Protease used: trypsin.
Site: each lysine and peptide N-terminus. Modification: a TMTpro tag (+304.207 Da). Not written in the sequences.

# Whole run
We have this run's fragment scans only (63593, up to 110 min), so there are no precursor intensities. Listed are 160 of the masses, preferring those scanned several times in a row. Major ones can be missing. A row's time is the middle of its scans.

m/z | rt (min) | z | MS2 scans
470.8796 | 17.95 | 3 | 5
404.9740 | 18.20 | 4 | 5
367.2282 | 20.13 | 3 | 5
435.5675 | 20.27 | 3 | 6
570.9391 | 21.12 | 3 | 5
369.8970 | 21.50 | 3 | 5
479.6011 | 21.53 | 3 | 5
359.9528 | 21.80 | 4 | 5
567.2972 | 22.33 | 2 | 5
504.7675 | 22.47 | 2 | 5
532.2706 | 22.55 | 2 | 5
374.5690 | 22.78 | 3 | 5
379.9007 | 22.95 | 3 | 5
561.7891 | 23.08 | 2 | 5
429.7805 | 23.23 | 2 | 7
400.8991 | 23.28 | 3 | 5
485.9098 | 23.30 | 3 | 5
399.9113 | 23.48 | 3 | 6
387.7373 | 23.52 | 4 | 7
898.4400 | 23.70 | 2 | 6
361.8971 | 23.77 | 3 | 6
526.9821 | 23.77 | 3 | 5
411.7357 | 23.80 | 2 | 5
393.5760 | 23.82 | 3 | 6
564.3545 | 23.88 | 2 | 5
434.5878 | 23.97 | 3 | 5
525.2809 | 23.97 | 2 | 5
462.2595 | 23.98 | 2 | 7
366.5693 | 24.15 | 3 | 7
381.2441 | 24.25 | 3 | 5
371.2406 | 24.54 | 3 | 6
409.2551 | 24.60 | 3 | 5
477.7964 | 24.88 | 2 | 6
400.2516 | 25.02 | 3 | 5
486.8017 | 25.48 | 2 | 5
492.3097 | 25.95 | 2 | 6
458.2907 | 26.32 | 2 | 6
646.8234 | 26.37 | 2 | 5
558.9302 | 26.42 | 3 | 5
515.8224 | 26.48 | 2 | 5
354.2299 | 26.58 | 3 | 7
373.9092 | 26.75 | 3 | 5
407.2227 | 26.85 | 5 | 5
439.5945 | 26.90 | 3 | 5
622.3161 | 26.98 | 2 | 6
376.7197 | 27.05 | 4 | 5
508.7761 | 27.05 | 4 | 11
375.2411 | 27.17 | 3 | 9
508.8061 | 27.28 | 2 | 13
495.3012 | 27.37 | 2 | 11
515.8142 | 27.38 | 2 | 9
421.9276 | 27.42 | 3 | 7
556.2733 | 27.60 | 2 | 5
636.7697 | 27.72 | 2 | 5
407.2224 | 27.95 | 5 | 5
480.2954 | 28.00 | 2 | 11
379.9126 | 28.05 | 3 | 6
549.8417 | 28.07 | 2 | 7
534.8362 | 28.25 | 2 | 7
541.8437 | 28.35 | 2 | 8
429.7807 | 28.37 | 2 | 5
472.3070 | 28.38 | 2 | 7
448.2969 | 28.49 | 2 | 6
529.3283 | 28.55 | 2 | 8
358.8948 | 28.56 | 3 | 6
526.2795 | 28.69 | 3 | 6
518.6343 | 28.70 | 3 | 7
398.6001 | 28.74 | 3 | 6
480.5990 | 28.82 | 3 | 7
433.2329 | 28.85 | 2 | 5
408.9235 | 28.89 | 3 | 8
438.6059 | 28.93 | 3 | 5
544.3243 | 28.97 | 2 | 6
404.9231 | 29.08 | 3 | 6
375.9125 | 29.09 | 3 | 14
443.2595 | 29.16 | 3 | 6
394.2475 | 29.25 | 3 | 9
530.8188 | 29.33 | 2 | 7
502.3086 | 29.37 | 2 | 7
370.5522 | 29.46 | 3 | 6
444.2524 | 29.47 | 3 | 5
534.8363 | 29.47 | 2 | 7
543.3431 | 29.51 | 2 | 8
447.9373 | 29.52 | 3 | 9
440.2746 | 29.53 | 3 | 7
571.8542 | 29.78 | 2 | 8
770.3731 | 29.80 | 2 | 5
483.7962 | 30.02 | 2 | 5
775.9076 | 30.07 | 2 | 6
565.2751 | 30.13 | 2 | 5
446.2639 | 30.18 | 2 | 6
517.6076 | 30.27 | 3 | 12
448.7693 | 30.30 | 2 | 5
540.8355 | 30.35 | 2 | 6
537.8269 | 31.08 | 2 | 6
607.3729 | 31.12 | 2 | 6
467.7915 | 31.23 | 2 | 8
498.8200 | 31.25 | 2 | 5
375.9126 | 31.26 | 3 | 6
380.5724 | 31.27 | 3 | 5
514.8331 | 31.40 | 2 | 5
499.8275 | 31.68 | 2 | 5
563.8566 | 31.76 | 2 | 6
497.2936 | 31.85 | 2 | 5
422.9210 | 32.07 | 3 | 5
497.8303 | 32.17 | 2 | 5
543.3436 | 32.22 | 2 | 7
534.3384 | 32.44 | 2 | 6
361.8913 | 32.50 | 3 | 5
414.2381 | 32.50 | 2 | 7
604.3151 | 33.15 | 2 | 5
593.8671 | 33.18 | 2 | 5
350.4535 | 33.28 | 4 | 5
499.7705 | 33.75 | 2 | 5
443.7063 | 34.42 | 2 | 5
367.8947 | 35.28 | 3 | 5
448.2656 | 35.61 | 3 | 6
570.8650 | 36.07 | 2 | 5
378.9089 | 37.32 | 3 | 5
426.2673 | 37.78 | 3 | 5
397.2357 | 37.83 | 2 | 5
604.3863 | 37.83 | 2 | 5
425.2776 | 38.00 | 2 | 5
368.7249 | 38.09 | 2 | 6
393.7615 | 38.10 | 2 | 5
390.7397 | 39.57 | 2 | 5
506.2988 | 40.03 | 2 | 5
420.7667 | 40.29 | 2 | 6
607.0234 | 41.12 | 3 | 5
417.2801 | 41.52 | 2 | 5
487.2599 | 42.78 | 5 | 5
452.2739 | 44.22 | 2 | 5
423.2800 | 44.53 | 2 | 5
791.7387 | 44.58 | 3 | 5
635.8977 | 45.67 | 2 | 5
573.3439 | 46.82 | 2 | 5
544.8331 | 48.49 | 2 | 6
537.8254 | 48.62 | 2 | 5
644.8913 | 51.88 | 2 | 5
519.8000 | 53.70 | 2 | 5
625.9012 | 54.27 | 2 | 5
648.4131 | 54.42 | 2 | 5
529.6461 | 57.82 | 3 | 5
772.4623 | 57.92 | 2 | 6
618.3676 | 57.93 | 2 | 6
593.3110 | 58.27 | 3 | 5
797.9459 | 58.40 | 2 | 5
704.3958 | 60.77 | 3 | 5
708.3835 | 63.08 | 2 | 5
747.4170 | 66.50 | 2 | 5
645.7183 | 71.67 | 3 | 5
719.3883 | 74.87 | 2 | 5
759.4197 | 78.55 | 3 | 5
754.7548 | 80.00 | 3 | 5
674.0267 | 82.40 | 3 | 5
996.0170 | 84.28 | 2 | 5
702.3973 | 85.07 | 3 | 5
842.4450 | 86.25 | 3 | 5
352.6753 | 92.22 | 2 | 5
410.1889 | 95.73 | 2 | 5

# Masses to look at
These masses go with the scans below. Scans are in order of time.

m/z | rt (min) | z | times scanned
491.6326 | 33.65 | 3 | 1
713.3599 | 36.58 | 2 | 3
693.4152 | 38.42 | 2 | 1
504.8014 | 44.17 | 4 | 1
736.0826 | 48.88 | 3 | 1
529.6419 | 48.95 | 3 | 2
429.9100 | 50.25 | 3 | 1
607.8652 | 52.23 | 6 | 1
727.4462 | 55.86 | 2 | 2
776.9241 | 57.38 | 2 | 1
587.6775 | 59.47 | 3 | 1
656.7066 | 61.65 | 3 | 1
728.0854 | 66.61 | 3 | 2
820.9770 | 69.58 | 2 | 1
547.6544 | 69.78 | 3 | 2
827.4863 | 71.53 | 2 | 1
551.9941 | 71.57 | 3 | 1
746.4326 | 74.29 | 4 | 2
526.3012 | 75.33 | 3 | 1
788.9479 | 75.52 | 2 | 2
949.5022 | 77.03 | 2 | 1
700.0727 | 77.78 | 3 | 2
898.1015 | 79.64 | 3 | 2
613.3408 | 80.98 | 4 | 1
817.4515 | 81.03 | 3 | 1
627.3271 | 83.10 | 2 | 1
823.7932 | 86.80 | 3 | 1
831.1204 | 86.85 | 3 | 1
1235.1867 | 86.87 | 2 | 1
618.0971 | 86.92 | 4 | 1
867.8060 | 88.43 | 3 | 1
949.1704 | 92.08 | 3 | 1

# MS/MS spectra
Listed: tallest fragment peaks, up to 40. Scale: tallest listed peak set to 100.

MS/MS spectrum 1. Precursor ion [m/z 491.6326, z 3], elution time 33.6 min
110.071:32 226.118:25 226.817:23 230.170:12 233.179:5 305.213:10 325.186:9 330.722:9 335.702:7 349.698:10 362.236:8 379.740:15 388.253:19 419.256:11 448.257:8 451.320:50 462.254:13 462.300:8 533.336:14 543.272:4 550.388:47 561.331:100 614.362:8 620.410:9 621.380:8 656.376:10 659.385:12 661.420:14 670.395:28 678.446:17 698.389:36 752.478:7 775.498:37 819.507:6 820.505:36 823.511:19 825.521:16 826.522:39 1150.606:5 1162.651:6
Assignment: NAAHPQVK, probability 99%
Peak annotations: 110.071 [imm H]; 226.118 [internal PQ]; 305.213 [tag ion]; 325.186 [internal PQV]; 349.698 [b4++]; 379.740 [y4-NH3++]; 388.253 [y4++]; 419.256 [b1+]; 451.320 [y1+]; 462.254 [b6++]; 462.300 [a2+]; 533.336 [a3+]; 550.388 [y2+]; 561.331 [b3+]; 661.420 [y3-NH3+]; 670.395 [a4+]; 678.446 [y3+]; 698.389 [b4+]; 775.498 [y4+]

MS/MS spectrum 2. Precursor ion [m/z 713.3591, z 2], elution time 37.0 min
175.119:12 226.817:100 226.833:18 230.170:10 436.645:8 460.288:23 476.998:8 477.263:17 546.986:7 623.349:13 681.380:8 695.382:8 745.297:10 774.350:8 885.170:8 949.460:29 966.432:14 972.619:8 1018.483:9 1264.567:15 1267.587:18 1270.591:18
Assignment: unidentified

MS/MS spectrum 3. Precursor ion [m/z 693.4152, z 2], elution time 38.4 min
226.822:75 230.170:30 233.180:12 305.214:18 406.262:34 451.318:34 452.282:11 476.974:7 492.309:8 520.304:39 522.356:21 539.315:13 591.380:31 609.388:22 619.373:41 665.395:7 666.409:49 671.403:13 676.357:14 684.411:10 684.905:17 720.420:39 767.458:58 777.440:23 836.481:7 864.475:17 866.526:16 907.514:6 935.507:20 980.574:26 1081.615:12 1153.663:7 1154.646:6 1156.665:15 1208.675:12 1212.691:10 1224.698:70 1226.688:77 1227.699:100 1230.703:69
Assignment: TNVTGSAK, probability 99%
Peak annotations: 305.214 [tag ion]; 406.262 [b1+]; 451.318 [y1+]; 492.309 [a2+]; 520.304 [b2+]; 522.356 [y2+]; 591.380 [a3+]; 609.388 [y3+]; 619.373 [b3+]; 666.409 [y4+]; 684.411 [prec-H2O++]; 684.905 [prec-NH3++]; 720.420 [b4+]; 767.458 [y5+]; 777.440 [b5+]; 836.481 [a6+]; 864.475 [b6+]; 866.526 [y6+]; 907.514 [a7+]; 935.507 [b7+]; 980.574 [y7+]

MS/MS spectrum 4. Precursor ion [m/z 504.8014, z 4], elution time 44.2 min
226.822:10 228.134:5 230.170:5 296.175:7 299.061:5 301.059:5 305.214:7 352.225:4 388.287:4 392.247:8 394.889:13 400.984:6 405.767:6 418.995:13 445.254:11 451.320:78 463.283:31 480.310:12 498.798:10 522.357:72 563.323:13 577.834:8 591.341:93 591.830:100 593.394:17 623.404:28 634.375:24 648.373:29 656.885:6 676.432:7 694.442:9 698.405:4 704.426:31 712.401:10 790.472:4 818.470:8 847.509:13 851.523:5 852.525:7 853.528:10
Assignment: RLVHGEEGLQAAK, probability 99%
Peak annotations: 305.214 [tag ion]; 394.889 [b8+++]; 405.767 [b4++]; 451.320 [y1+]; 498.798 [b6++]; 522.357 [y2+]; 563.323 [b7++]; 591.830 [b8++]; 593.394 [y3+]; 648.373 [b9++]; 704.426 [y4-NH3+]; 712.401 [b10++]

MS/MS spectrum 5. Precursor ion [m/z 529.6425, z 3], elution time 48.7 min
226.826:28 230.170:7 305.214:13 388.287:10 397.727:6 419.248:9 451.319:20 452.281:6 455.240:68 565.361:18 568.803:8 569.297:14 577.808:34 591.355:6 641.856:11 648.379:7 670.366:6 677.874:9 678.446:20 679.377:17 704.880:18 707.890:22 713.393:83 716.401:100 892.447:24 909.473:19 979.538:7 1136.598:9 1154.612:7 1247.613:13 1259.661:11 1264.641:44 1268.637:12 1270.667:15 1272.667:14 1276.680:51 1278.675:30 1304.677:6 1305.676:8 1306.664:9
Assignment: FRGEDLNK, probability 99%
Peak annotations: 305.214 [tag ion]; 397.727 [b4++]; 451.319 [y1+]; 452.281 [b1+]; 455.240 [b5++]; 565.361 [y2+]; 568.803 [b7++]; 591.355 [b2-NH3+]; 648.379 [b3-NH3+]; 678.446 [y3+]; 892.447 [b5-NH3+]; 909.473 [b5+]; 979.538 [y6+]; 1136.598 [b7+]

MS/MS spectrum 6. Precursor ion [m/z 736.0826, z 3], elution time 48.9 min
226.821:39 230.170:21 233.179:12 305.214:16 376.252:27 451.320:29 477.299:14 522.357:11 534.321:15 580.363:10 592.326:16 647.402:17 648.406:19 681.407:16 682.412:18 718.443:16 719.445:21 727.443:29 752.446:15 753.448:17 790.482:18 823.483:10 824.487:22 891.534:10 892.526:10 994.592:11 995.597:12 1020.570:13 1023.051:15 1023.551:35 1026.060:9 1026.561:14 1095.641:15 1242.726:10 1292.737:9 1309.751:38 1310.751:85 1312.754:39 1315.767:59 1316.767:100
Assignment: TADGKWTSNDAK, probability 90%
Peak annotations: 305.214 [tag ion]; 451.320 [y1+]; 477.299 [b2+]; 522.357 [y2+]; 592.326 [b3+]
Likely co-fragmented peptide: ATGLAATEK [z=2] - 534.321 [b3+]; 580.363 [y2+]; 647.402 [b4+]; 681.407 [y3+]; 718.443 [b5+]; 752.446 [y4+]; 823.483 [y5+]

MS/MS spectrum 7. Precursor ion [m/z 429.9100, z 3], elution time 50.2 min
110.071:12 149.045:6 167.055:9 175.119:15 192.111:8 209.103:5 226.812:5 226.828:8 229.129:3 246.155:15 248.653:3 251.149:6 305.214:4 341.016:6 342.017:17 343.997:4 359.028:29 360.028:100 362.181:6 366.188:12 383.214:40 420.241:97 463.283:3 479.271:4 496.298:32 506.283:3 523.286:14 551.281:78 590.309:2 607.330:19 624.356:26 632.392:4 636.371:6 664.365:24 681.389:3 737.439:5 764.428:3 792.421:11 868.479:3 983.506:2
Assignment: DMLQIHAR, probability 99%
Peak annotations: 110.071 [imm H]; 175.119 [y1+]; 192.111 [y3++]; 209.103 [internal HA]; 229.129 [y2-NH3+]; 246.155 [y2+]; 248.653 [y4++]; 251.149 [internal IH]; 305.214 [tag ion]; 366.188 [y3-NH3+]; 383.214 [y3+]; 420.241 [b1+]; 479.271 [y4-NH3+]; 496.298 [y4+]; 523.286 [a2+]; 551.281 [b2+]; 607.330 [y5-NH3+]; 624.356 [y5+]; 636.371 [a3+]; 664.365 [b3+]; 737.439 [y6+]; 764.428 [a4+]; 792.421 [b4+]; 868.479 [y7+]

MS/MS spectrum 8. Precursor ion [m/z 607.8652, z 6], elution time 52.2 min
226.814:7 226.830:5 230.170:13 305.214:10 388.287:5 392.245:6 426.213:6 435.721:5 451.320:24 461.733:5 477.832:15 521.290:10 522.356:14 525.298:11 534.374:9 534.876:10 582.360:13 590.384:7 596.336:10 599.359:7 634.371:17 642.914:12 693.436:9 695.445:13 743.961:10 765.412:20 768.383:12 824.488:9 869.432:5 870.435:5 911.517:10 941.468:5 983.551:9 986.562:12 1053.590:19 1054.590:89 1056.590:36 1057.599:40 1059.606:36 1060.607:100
Assignment: not identified

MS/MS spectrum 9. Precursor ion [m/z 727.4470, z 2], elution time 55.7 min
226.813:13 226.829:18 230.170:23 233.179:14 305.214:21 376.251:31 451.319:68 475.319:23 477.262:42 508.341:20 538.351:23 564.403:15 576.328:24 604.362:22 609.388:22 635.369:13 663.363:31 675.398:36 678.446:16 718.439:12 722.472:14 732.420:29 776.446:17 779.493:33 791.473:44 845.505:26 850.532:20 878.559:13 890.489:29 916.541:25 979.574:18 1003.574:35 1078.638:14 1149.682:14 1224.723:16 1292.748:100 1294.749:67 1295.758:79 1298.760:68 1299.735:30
Assignment: AVEGALASK, probability 75% / AVEAGLASK, probability 25%
These differ by one swap of neighbours.
Peak annotations for the leading candidate: 305.214 [tag ion]; 376.251 [b1+]; 451.319 [y1+]; 475.319 [b2+]; 538.351 [y2+]; 604.362 [b3+]; 609.388 [y3+]; 718.439 [prec-H2O++]; 722.472 [y4+]; 732.420 [b5+]; 845.505 [b6+]; 850.532 [y6+]; 916.541 [b7+]; 979.574 [y7+]; 1003.574 [b8+]; 1078.638 [y8+]

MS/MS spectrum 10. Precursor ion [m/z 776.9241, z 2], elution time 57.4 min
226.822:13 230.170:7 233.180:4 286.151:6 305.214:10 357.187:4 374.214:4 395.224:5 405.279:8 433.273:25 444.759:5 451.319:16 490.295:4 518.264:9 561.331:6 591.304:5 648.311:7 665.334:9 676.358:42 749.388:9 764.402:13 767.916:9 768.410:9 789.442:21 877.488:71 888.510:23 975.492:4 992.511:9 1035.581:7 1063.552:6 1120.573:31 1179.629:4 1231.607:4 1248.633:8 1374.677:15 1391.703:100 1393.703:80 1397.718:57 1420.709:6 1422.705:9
Assignment: QGADIVFGSAQR, probability 99%
Peak annotations: 286.151 [y2-NH3+]; 305.214 [tag ion]; 357.187 [y3-NH3+]; 374.214 [y3+]; 405.279 [a1+]; 433.273 [b1+]; 490.295 [b2+]; 518.264 [y5+]; 561.331 [b3+]; 648.311 [y6-NH3+]; 665.334 [y6+]; 676.358 [b4+]; 764.402 [y7+]; 767.916 [prec-H2O++]; 768.410 [prec-NH3++]; 789.442 [b5+]; 877.488 [y8+]; 888.510 [b6+]; 975.492 [y9-NH3+]; 992.511 [y9+]; 1035.581 [b7+]; 1063.552 [y10+]; 1120.573 [y11+]; 1179.629 [b9+]

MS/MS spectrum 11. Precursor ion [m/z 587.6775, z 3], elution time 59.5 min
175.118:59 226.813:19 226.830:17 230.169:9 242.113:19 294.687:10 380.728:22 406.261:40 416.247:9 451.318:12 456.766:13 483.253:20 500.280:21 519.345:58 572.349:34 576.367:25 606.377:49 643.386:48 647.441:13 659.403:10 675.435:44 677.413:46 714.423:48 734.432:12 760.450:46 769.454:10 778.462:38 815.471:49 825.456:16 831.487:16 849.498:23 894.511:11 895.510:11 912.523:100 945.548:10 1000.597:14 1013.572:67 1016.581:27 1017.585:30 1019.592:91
Assignment: TISATAPTAAGQVLR, probability 99%
Peak annotations: 175.118 [y1+]; 406.261 [b1+]; 456.766 [y9++]; 519.345 [b2+]; 572.349 [y5+]; 606.377 [b3+]; 643.386 [y6+]; 659.403 [b4-H2O+]; 677.413 [b4+]; 714.423 [y7+]; 760.450 [b5-H2O+]; 778.462 [b5+]; 815.471 [y8+]; 831.487 [b6-H2O+]; 849.498 [b6+]; 894.511 [y9-H2O+]; 895.510 [y9-H2O+ isotope]; 912.523 [y9+]
Likely co-fragmented peptide: TLGVPLDR [z=2] - 500.280 [y4+]; 576.367 [b3+]; 675.435 [b4+]; 769.454 [y7+]; 1000.597 [b7+]

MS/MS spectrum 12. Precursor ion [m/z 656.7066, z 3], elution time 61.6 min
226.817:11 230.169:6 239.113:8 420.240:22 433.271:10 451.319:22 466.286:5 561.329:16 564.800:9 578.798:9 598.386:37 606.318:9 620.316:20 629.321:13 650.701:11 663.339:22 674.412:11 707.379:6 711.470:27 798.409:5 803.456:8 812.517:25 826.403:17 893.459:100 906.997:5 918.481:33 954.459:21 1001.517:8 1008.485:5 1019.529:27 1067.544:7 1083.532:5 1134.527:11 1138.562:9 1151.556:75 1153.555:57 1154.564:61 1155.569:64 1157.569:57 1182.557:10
Assignment: QQLEDTHTLFK, probability 99%
Peak annotations: 433.271 [b1+]; 451.319 [y1+]; 466.286 [y5-H2O++]; 561.329 [b2+]; 578.798 [b7++]; 598.386 [y2+]; 620.316 [b8-H2O++]; 629.321 [b8++]; 650.701 [prec-H2O+++]; 674.412 [b3+]; 711.470 [y3+]; 803.456 [b4+]; 812.517 [y4+]; 918.481 [b5+]; 1001.517 [b6-H2O+]; 1019.529 [b6+]
Likely co-fragmented peptide: DWGYQLAR [z=2] - 606.318 [b2+]; 663.339 [b3+]; 707.379 [y6+]; 826.403 [b4+]; 893.459 [y7+]; 954.459 [b5+]; 1067.544 [b6+]

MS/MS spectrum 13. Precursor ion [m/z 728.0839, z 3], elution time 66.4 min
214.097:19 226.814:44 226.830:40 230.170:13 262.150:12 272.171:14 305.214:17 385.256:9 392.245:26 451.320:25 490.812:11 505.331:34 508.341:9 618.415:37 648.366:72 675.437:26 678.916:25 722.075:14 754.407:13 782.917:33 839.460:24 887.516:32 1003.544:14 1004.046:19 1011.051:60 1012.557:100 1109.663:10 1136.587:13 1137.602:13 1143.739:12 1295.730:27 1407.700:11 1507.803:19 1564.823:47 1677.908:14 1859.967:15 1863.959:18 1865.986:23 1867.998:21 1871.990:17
Assignment: SLIGPDGEQ[Deamidated]YKLPR, probability 99%
Peak annotations: 272.171 [y2+]; 305.214 [tag ion]; 385.256 [y3+]; 392.245 [b1+]; 490.812 [y5++]; 505.331 [b2+]; 618.415 [b3+]; 648.366 [y8++]; 675.437 [b4+]; 722.075 [prec-H2O+++]; 754.407 [y10++]; 782.917 [y11++]; 839.460 [y12++]; 887.516 [b6+]; 1109.663 [y6+]; 1295.730 [y8+]; 1507.803 [y10+]; 1564.823 [y11+]; 1677.908 [y12+]

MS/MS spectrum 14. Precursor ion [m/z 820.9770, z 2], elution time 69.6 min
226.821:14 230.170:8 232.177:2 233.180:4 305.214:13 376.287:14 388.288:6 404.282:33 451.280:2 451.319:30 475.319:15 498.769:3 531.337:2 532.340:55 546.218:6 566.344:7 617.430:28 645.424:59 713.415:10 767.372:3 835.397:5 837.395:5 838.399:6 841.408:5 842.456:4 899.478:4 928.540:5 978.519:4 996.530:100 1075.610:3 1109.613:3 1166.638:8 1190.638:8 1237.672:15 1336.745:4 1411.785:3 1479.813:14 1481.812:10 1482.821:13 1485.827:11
Assignment: VAGIPGEFDK, probability 99%
Peak annotations: 305.214 [tag ion]; 376.287 [a1+]; 404.282 [b1+]; 451.319 [y1+]; 475.319 [b2+]; 498.769 [y6++]; 532.340 [b3+]; 546.218 [internal PGEFD]; 566.344 [y2+]; 617.430 [a4+]; 645.424 [b4+]; 713.415 [y3+]; 842.456 [y4+]; 899.478 [y5+]; 928.540 [b7+]; 978.519 [y6-H2O+]; 996.530 [y6+]; 1075.610 [b8+]; 1109.613 [y7+]; 1166.638 [y8+]; 1190.638 [b9+]; 1237.672 [y9+]

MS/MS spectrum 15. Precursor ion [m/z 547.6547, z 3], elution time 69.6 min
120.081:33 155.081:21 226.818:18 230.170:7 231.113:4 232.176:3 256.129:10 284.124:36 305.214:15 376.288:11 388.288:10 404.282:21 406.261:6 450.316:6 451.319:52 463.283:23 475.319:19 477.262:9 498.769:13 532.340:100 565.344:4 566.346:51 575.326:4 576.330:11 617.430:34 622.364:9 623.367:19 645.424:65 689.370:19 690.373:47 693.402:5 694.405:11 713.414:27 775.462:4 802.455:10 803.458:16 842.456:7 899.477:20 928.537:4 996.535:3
The same neutral mass as scan 14, in a different charge state and at about the same time. Shared peaks include scan 14's b7+, y1+, y2+, y3+, y4+, y5+, y6+ and y6++.
Assignment: VAGIPGEFDK, probability 99%
Peak annotations: 120.081 [imm F]; 155.081 [internal PG]; 284.124 [internal PGE]; 305.214 [tag ion]; 376.288 [a1+]; 404.282 [b1+]; 451.319 [y1+]; 475.319 [b2+]; 498.769 [y6++]; 532.340 [b3+]; 566.346 [y2+]; 617.430 [a4+]; 645.424 [b4+]; 713.414 [y3+]; 842.456 [y4+]; 899.477 [y5+]; 928.537 [b7+]; 996.535 [y6+]

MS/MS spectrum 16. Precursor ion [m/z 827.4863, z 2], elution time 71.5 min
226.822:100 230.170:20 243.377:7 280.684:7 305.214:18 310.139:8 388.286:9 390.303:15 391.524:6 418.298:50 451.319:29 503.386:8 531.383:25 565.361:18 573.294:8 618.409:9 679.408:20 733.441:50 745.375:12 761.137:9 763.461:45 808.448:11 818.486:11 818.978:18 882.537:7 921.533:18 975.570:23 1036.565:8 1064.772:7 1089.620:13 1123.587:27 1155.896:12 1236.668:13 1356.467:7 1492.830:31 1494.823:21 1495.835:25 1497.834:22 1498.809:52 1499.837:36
Assignment: LISDLENNK, probability 99%
Peak annotations: 305.214 [tag ion]; 390.303 [a1+]; 418.298 [b1+]; 451.319 [y1+]; 503.386 [a2+]; 531.383 [b2+]; 565.361 [y2+]; 618.409 [b3+]; 679.408 [y3+]; 733.441 [b4+]; 808.448 [y4+]; 818.486 [prec-H2O++]; 818.978 [prec-NH3++]; 921.533 [y5+]; 975.570 [b6+]; 1036.565 [y6+]; 1089.620 [b7+]; 1123.587 [y7+]; 1236.668 [y8+]

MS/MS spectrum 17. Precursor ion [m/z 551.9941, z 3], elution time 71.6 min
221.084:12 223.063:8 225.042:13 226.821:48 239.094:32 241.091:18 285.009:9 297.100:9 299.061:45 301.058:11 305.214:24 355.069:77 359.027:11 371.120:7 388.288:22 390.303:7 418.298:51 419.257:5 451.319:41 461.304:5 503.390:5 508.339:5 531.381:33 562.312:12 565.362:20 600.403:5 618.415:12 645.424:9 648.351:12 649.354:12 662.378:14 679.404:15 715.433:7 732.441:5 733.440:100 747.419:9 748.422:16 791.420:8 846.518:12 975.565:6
The same neutral mass as scan 16, at another charge and at about the same time. The peaks in common include scan 16's b1+, b2+, b3+, b4+, b6+, y1+, y2+ and y3+.
Assignment: LISDLENNK, probability 99%
Peak annotations: 305.214 [tag ion]; 390.303 [a1+]; 418.298 [b1+]; 451.319 [y1+]; 503.390 [a2+]; 531.381 [b2+]; 565.362 [y2+]; 600.403 [b3-H2O+]; 618.415 [b3+]; 662.378 [y3-NH3+]; 679.404 [y3+]; 715.433 [b4-H2O+]; 733.440 [b4+]; 791.420 [y4-NH3+]; 846.518 [b5+]; 975.565 [b6+]

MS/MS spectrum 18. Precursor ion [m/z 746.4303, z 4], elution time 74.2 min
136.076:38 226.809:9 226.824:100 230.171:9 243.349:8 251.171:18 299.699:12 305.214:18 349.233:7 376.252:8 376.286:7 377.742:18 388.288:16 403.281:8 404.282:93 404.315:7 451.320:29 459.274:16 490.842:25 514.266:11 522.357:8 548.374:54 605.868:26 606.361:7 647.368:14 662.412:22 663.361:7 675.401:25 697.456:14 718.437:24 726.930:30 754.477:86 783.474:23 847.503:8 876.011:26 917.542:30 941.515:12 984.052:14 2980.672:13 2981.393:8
Assignment: VPPVGYVSEGQLEIDDKPK, probability 99%
Peak annotations: 136.076 [imm Y]; 305.214 [tag ion]; 376.286 [a1+]; 404.282 [b1+]; 451.320 [y1+]; 490.842 [y3++]; 514.266 [internal PPVGY]; 548.374 [y2+]; 605.868 [y5++]; 662.412 [y6++]; 663.361 [internal DDK]; 697.456 [b4+]; 726.930 [y7++]; 754.477 [b5+]; 783.474 [y8++]; 847.503 [y9++]; 876.011 [y10++]; 917.542 [b6+]; 984.052 [y12++]

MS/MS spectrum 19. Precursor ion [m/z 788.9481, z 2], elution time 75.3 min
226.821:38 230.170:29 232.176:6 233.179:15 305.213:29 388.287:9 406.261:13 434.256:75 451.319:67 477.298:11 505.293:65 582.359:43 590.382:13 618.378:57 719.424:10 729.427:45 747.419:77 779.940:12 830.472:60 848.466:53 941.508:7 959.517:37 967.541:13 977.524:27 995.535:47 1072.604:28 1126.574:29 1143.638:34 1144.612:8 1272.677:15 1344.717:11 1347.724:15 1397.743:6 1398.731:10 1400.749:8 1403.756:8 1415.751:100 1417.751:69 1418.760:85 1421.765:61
Assignment: EALETFMK, probability 99%
Peak annotations: 305.213 [tag ion]; 406.261 [a1+]; 434.256 [b1+]; 451.319 [y1+]; 477.298 [a2+]; 505.293 [b2+]; 582.359 [y2+]; 590.382 [a3+]; 618.378 [b3+]; 719.424 [a4+]; 729.427 [y3+]; 747.419 [b4+]; 779.940 [prec-H2O++]; 830.472 [y4+]; 848.466 [b5+]; 941.508 [y5-H2O+]; 959.517 [y5+]; 967.541 [a6+]; 977.524 [b6-H2O+]; 995.535 [b6+]; 1072.604 [y6+]; 1126.574 [b7+]; 1143.638 [y7+]

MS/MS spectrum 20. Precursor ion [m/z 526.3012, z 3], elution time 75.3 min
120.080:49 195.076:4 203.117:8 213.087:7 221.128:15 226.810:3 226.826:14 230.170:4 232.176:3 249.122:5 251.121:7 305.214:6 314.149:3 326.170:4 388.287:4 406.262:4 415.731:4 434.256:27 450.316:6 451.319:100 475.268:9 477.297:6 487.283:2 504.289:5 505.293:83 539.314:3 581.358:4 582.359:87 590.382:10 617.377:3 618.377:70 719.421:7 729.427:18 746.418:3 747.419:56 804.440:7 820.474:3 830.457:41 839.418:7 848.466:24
The same neutral mass as scan 19, at another charge and at about the same time. Recurring here: scan 19's b1+, b2+, b3+, b4+, b5+, y1+, y2+ and y3+.
Assignment: EALETFMK, probability 99%
Peak annotations: 120.080 [imm F]; 221.128 [internal TF-CO]; 249.122 [internal TF]; 305.214 [tag ion]; 406.262 [a1+]; 434.256 [b1+]; 451.319 [y1+]; 477.297 [a2+]; 487.283 [b2-H2O+]; 505.293 [b2+]; 582.359 [y2+]; 590.382 [a3+]; 618.377 [b3+]; 719.421 [a4+]; 729.427 [y3+]; 747.419 [b4+]; 820.474 [a5+]; 830.457 [b5-H2O+]; 848.466 [b5+]

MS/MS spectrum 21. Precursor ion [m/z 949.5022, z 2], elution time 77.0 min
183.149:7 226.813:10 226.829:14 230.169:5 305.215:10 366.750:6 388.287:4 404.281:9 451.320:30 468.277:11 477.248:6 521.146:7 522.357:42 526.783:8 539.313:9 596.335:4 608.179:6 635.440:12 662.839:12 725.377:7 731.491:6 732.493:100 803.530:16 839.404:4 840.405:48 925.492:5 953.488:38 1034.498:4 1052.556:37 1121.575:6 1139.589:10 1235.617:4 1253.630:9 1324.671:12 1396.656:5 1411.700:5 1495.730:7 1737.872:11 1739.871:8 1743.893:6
Assignment: VVFVDESPMAVASSR, probability 60%
Peak annotations: 305.215 [tag ion]; 404.281 [b1+]; 731.491 [b4-H2O+]; 1034.498 [y10+]

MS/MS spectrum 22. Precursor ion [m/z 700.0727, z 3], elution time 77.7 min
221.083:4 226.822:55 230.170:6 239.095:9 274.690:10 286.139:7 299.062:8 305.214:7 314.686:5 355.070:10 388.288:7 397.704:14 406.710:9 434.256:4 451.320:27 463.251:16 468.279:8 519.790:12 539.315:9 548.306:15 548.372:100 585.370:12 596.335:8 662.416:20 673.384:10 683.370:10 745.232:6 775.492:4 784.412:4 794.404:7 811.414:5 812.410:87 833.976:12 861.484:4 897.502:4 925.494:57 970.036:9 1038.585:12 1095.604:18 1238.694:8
Assignment: YAGSEIIGVELNPK, probability 99%
Peak annotations: 274.690 [y2++]; 286.139 [internal GVE]; 305.214 [tag ion]; 451.320 [y1+]; 468.279 [b1+]; 539.315 [b2+]; 548.372 [y2+]; 596.335 [b3+]; 662.416 [y3+]; 683.370 [b4+]; 775.492 [y4+]; 784.412 [a5+]; 794.404 [b5-H2O+]; 812.410 [b5+]; 897.502 [a6+]; 925.494 [b6+]; 1038.585 [b7+]; 1095.604 [b8+]

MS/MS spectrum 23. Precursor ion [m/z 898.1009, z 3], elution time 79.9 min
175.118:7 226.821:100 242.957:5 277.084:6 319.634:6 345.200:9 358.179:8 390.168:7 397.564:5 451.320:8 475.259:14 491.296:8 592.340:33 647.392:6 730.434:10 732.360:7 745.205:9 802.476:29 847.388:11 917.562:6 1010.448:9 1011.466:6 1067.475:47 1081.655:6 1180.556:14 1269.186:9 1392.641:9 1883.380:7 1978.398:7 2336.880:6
Assignment: WTPIM[Oxidation]STVM[Oxidation]EIGYDNVESQR, probability 90%
Peak annotations: 175.118 [y1+]; 277.084 [internal M[Oxidation]E]; 358.179 [internal PIM[Oxidation]]; 390.168 [internal M[Oxidation]EI]; 491.296 [b1+]; 592.340 [b2+]; 732.360 [y6+]; 802.476 [b4+]; 847.388 [y7+]; 1010.448 [y8+]; 1067.475 [y9+]; 1180.556 [y10+]; 1392.641 [y12-CH4SO+]

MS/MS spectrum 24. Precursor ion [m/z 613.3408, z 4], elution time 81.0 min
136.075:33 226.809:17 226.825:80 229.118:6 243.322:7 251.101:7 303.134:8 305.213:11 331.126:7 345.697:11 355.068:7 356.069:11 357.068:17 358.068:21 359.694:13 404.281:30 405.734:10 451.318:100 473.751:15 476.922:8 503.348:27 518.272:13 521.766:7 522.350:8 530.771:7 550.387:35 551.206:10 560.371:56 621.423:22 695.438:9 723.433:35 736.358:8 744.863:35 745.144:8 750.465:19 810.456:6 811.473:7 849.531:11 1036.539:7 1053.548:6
Assignment: VVGYSQDYSNAIVEAVK, probability 99%
Peak annotations: 136.075 [imm Y]; 229.118 [internal VE]; 251.101 [internal YS]; 305.213 [tag ion]; 331.126 [internal SQD]; 404.281 [b1+]; 451.318 [y1+]; 503.348 [b2+]; 550.387 [y2+]; 560.371 [b3+]; 621.423 [y3+]; 695.438 [a4+]; 723.433 [b4+]; 750.465 [y4+]; 849.531 [y5+]; 1053.548 [b7+]

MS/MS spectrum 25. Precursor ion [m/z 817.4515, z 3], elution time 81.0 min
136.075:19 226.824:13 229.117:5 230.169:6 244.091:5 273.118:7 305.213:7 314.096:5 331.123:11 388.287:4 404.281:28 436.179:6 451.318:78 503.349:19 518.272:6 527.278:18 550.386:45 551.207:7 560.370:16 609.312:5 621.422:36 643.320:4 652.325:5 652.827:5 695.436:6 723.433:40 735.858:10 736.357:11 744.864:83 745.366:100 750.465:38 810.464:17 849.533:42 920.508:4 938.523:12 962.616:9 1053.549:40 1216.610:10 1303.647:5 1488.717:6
The same neutral mass as scan 24, in a different charge state and at about the same time. Shared peaks include scan 24's b3+, b4+, b7+, y1+, y2+, y3+, y4+ and y5+.
Assignment: VVGYSQDYSNAIVEAVK, probability 99%
Peak annotations: 136.075 [imm Y]; 229.117 [internal VE]; 244.091 [internal QD]; 273.118 [internal SNA]; 305.213 [tag ion]; 331.123 [internal SQD]; 404.281 [b1+]; 436.179 [internal GYSQ]; 451.318 [y1+]; 503.349 [b2+]; 550.386 [y2+]; 560.370 [b3+]; 621.422 [y3+]; 695.436 [a4+]; 723.433 [b4+]; 750.465 [y4+]; 810.464 [b5+]; 849.533 [y5+]; 920.508 [b6-H2O+]; 938.523 [b6+]; 962.616 [y6+]; 1053.549 [b7+]; 1216.610 [b8+]; 1303.647 [b9+]; 1488.717 [b11+]

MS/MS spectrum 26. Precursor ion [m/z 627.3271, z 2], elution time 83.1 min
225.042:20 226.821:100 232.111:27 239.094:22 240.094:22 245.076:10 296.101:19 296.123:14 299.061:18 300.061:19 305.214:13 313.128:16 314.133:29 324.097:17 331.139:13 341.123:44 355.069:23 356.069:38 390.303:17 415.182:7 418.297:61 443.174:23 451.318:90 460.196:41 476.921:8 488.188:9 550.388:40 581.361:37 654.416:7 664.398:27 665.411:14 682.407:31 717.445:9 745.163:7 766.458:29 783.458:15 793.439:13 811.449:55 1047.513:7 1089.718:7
Assignment: none found

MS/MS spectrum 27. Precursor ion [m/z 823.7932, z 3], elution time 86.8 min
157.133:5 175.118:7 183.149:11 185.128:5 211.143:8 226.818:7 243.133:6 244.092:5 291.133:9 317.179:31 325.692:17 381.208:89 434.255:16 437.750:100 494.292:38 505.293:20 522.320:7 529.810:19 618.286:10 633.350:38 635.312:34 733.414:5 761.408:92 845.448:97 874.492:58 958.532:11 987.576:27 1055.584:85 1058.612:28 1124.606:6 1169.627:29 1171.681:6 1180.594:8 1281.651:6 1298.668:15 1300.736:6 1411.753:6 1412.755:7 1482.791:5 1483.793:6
Assignment: EAQQLLALENPLPLPAYER, probability 99%
Peak annotations: 157.133 [internal LA-CO]; 175.118 [y1+]; 183.149 [internal PL-CO]; 185.128 [internal LA]; 211.143 [internal PL]; 243.133 [internal LE]; 244.092 [internal EN]; 434.255 [b1+]; 505.293 [b2+]; 618.286 [y5-NH3+]; 633.350 [b3+]; 635.312 [y5+]; 733.414 [a4+]; 761.408 [b4+]; 845.448 [y7+]; 874.492 [b5+]; 958.532 [y8+]; 987.576 [b6+]; 1055.584 [y9+]; 1058.612 [b7+]; 1169.627 [y10+]; 1281.651 [y11-NH3+]; 1298.668 [y11+]; 1300.736 [b9+]; 1411.753 [y12+]; 1412.755 [y12+ isotope]; 1482.791 [y13+]; 1483.793 [y13+ isotope]

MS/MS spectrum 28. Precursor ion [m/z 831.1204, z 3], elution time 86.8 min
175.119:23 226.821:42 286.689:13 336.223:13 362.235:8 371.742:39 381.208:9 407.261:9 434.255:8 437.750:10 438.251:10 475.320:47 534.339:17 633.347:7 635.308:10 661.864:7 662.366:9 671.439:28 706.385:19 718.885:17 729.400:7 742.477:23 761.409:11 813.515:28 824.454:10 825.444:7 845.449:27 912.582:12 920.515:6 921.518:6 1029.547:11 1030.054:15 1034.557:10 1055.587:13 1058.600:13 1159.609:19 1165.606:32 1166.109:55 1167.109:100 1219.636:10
Assignment: GIPVAAVTEENANTIGDFIVR picked at isotope +1, probability 90%
Peak annotations: 175.119 [y1+]; 362.235 [b1+]; 475.320 [b2+]; 534.339 [y4+]; 671.439 [b4+]; 706.385 [y6+]; 742.477 [b5+]; 813.515 [b6+]; 912.582 [b7+]; 920.515 [y8+]; 921.518 [y8+ isotope]; 1034.557 [y9+]; 1219.636 [y11+]

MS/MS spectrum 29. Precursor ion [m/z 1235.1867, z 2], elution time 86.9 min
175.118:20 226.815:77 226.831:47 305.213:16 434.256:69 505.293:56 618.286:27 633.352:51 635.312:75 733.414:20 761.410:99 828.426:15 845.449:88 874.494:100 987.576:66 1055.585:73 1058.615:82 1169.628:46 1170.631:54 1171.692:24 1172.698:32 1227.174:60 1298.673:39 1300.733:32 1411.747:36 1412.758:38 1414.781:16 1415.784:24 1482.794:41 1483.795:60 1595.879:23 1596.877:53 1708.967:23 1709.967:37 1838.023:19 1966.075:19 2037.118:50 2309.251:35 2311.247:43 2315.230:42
Same neutral mass as scan 27, in a different charge state and at about the same time. Shared peaks include scan 27's y1+, y5+, y7+, y9+, y10+, y11+, y12+ and y13+.
Assignment: EAQQLLALENPLPLPAYER, probability 99%
Peak annotations: 175.118 [y1+]; 305.213 [tag ion]; 434.256 [b1+]; 505.293 [b2+]; 618.286 [y5-NH3+]; 633.352 [b3+]; 635.312 [y5+]; 733.414 [a4+]; 761.410 [b4+]; 828.426 [y7-NH3+]; 845.449 [y7+]; 874.494 [b5+]; 987.576 [b6+]; 1055.585 [y9+]; 1058.615 [b7+]; 1169.628 [y10+]; 1170.631 [y10+ isotope]; 1171.692 [b8+]; 1172.698 [b8+ isotope]; 1298.673 [y11+]; 1300.733 [b9+]; 1411.747 [y12+]; 1412.758 [y12+ isotope]; 1414.781 [b10+]; 1415.784 [b10+ isotope]; 1482.794 [y13+]; 1483.795 [y13+ isotope]; 1595.879 [y14+]; 1708.967 [y15+]; 1709.967 [y15+ isotope]

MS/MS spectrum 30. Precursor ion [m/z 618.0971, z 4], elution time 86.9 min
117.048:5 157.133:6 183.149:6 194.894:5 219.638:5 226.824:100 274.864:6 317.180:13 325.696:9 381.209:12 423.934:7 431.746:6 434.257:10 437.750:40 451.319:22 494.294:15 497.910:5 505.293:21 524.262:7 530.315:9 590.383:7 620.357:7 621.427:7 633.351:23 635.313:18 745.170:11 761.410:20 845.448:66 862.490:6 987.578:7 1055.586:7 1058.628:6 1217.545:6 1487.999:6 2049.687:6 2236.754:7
The same neutral mass as scan 29, in a different charge state and at about the same time. Shared peaks include that scan's b1+, b2+, b3+, b4+, b6+, y5+, y7+ and y9+.
Assignment: EAQQLLALENPLPLPAYER, probability 99%
Peak annotations: 434.257 [b1+]; 505.293 [b2+]; 633.351 [b3+]; 635.313 [y5+]; 761.410 [b4+]; 845.448 [y7+]; 987.578 [b6+]; 1055.586 [y9+]

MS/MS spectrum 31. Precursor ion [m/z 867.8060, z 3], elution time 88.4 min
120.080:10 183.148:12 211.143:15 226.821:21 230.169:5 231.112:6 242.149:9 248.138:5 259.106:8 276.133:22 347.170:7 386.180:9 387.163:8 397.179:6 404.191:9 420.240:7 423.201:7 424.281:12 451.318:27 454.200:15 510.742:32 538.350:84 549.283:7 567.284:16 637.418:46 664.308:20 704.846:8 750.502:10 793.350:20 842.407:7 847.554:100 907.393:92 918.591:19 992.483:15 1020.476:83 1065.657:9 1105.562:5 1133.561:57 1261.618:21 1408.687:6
Assignment: DEDENLIQFQFAPLVSK, probability 99%
Peak annotations: 120.080 [imm F]; 183.148 [internal PL-CO]; 211.143 [internal PL]; 242.149 [internal IQ]; 248.138 [internal QF-CO]; 276.133 [internal QF]; 347.170 [internal QFA]; 404.191 [internal QFQ]; 420.240 [b1+]; 423.201 [internal FQF]; 424.281 [y5++]; 451.318 [y1+]; 538.350 [y2+]; 549.283 [b2+]; 637.418 [y3+]; 664.308 [b3+]; 750.502 [y4+]; 793.350 [b4+]; 847.554 [y5+]; 907.393 [b5+]; 918.591 [y6+]; 992.483 [a6+]; 1020.476 [b6+]; 1065.657 [y7+]; 1105.562 [a7+]; 1133.561 [b7+]; 1261.618 [b8+]; 1408.687 [b9+]

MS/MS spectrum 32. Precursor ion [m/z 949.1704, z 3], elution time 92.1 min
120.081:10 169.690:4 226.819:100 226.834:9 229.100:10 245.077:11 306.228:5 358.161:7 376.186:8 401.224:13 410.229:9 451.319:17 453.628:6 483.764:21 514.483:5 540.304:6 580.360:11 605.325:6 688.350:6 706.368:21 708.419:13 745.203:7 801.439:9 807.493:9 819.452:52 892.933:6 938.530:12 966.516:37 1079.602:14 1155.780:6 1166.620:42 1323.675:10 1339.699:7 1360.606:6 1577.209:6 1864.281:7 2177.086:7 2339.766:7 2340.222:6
Assignment: ADGGTLFLDELATAPMMVQEK, probability 99%
Peak annotations: 120.081 [imm F]; 229.100 [internal PM]; 245.077 [internal DE]; 358.161 [internal LDE]; 376.186 [internal FLD]; 451.319 [y1+]; 580.360 [y2+]; 605.325 [b4+]; 688.350 [b5-H2O+]; 706.368 [b5+]; 708.419 [y3+]; 801.439 [b6-H2O+]; 807.493 [y4+]; 819.452 [b6+]; 938.530 [y5+]; 966.516 [b7+]; 1079.602 [b8+]; 1166.620 [y7+]; 1323.675 [b10+]

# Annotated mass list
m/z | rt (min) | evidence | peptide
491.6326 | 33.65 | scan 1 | NAAHPQVK
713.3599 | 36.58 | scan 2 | no label
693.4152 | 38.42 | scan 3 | TNVTGSAK
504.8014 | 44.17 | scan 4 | RLVHGEEGLQAAK
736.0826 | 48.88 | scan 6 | TADGKWTSNDAK
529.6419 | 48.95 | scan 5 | FRGEDLNK
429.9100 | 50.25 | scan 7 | DMLQIHAR
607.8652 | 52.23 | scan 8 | no label
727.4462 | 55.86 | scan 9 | AVEGALASK (uncertain)
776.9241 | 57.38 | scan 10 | QGADIVFGSAQR
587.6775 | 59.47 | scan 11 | TISATAPTAAGQVLR
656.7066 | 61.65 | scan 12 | QQLEDTHTLFK
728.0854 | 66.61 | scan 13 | SLIGPDGEQ[Deamidated]YKLPR
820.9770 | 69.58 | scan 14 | VAGIPGEFDK
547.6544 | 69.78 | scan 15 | VAGIPGEFDK
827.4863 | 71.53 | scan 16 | LISDLENNK
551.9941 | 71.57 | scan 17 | LISDLENNK
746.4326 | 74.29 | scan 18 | VPPVGYVSEGQLEIDDKPK
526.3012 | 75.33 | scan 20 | EALETFMK
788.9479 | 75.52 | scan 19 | EALETFMK
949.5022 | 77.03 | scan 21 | VVFVDESPMAVASSR (uncertain)
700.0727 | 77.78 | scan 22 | YAGSEIIGVELNPK
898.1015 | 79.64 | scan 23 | WTPIM[Oxidation]STVM[Oxidation]EIGYDNVESQR
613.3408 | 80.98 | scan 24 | VVGYSQDYSNAIVEAVK
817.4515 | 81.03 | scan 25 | VVGYSQDYSNAIVEAVK
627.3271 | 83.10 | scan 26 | no label
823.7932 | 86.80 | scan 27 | EAQQLLALENPLPLPAYER
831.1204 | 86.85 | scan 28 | GIPVAAVTEENANTIGDFIVR picked at isotope +1
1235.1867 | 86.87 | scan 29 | EAQQLLALENPLPLPAYER
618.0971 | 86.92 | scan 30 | EAQQLLALENPLPLPAYER
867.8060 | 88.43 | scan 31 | DEDENLIQFQFAPLVSK
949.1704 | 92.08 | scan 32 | ADGGTLFLDELATAPMMVQEK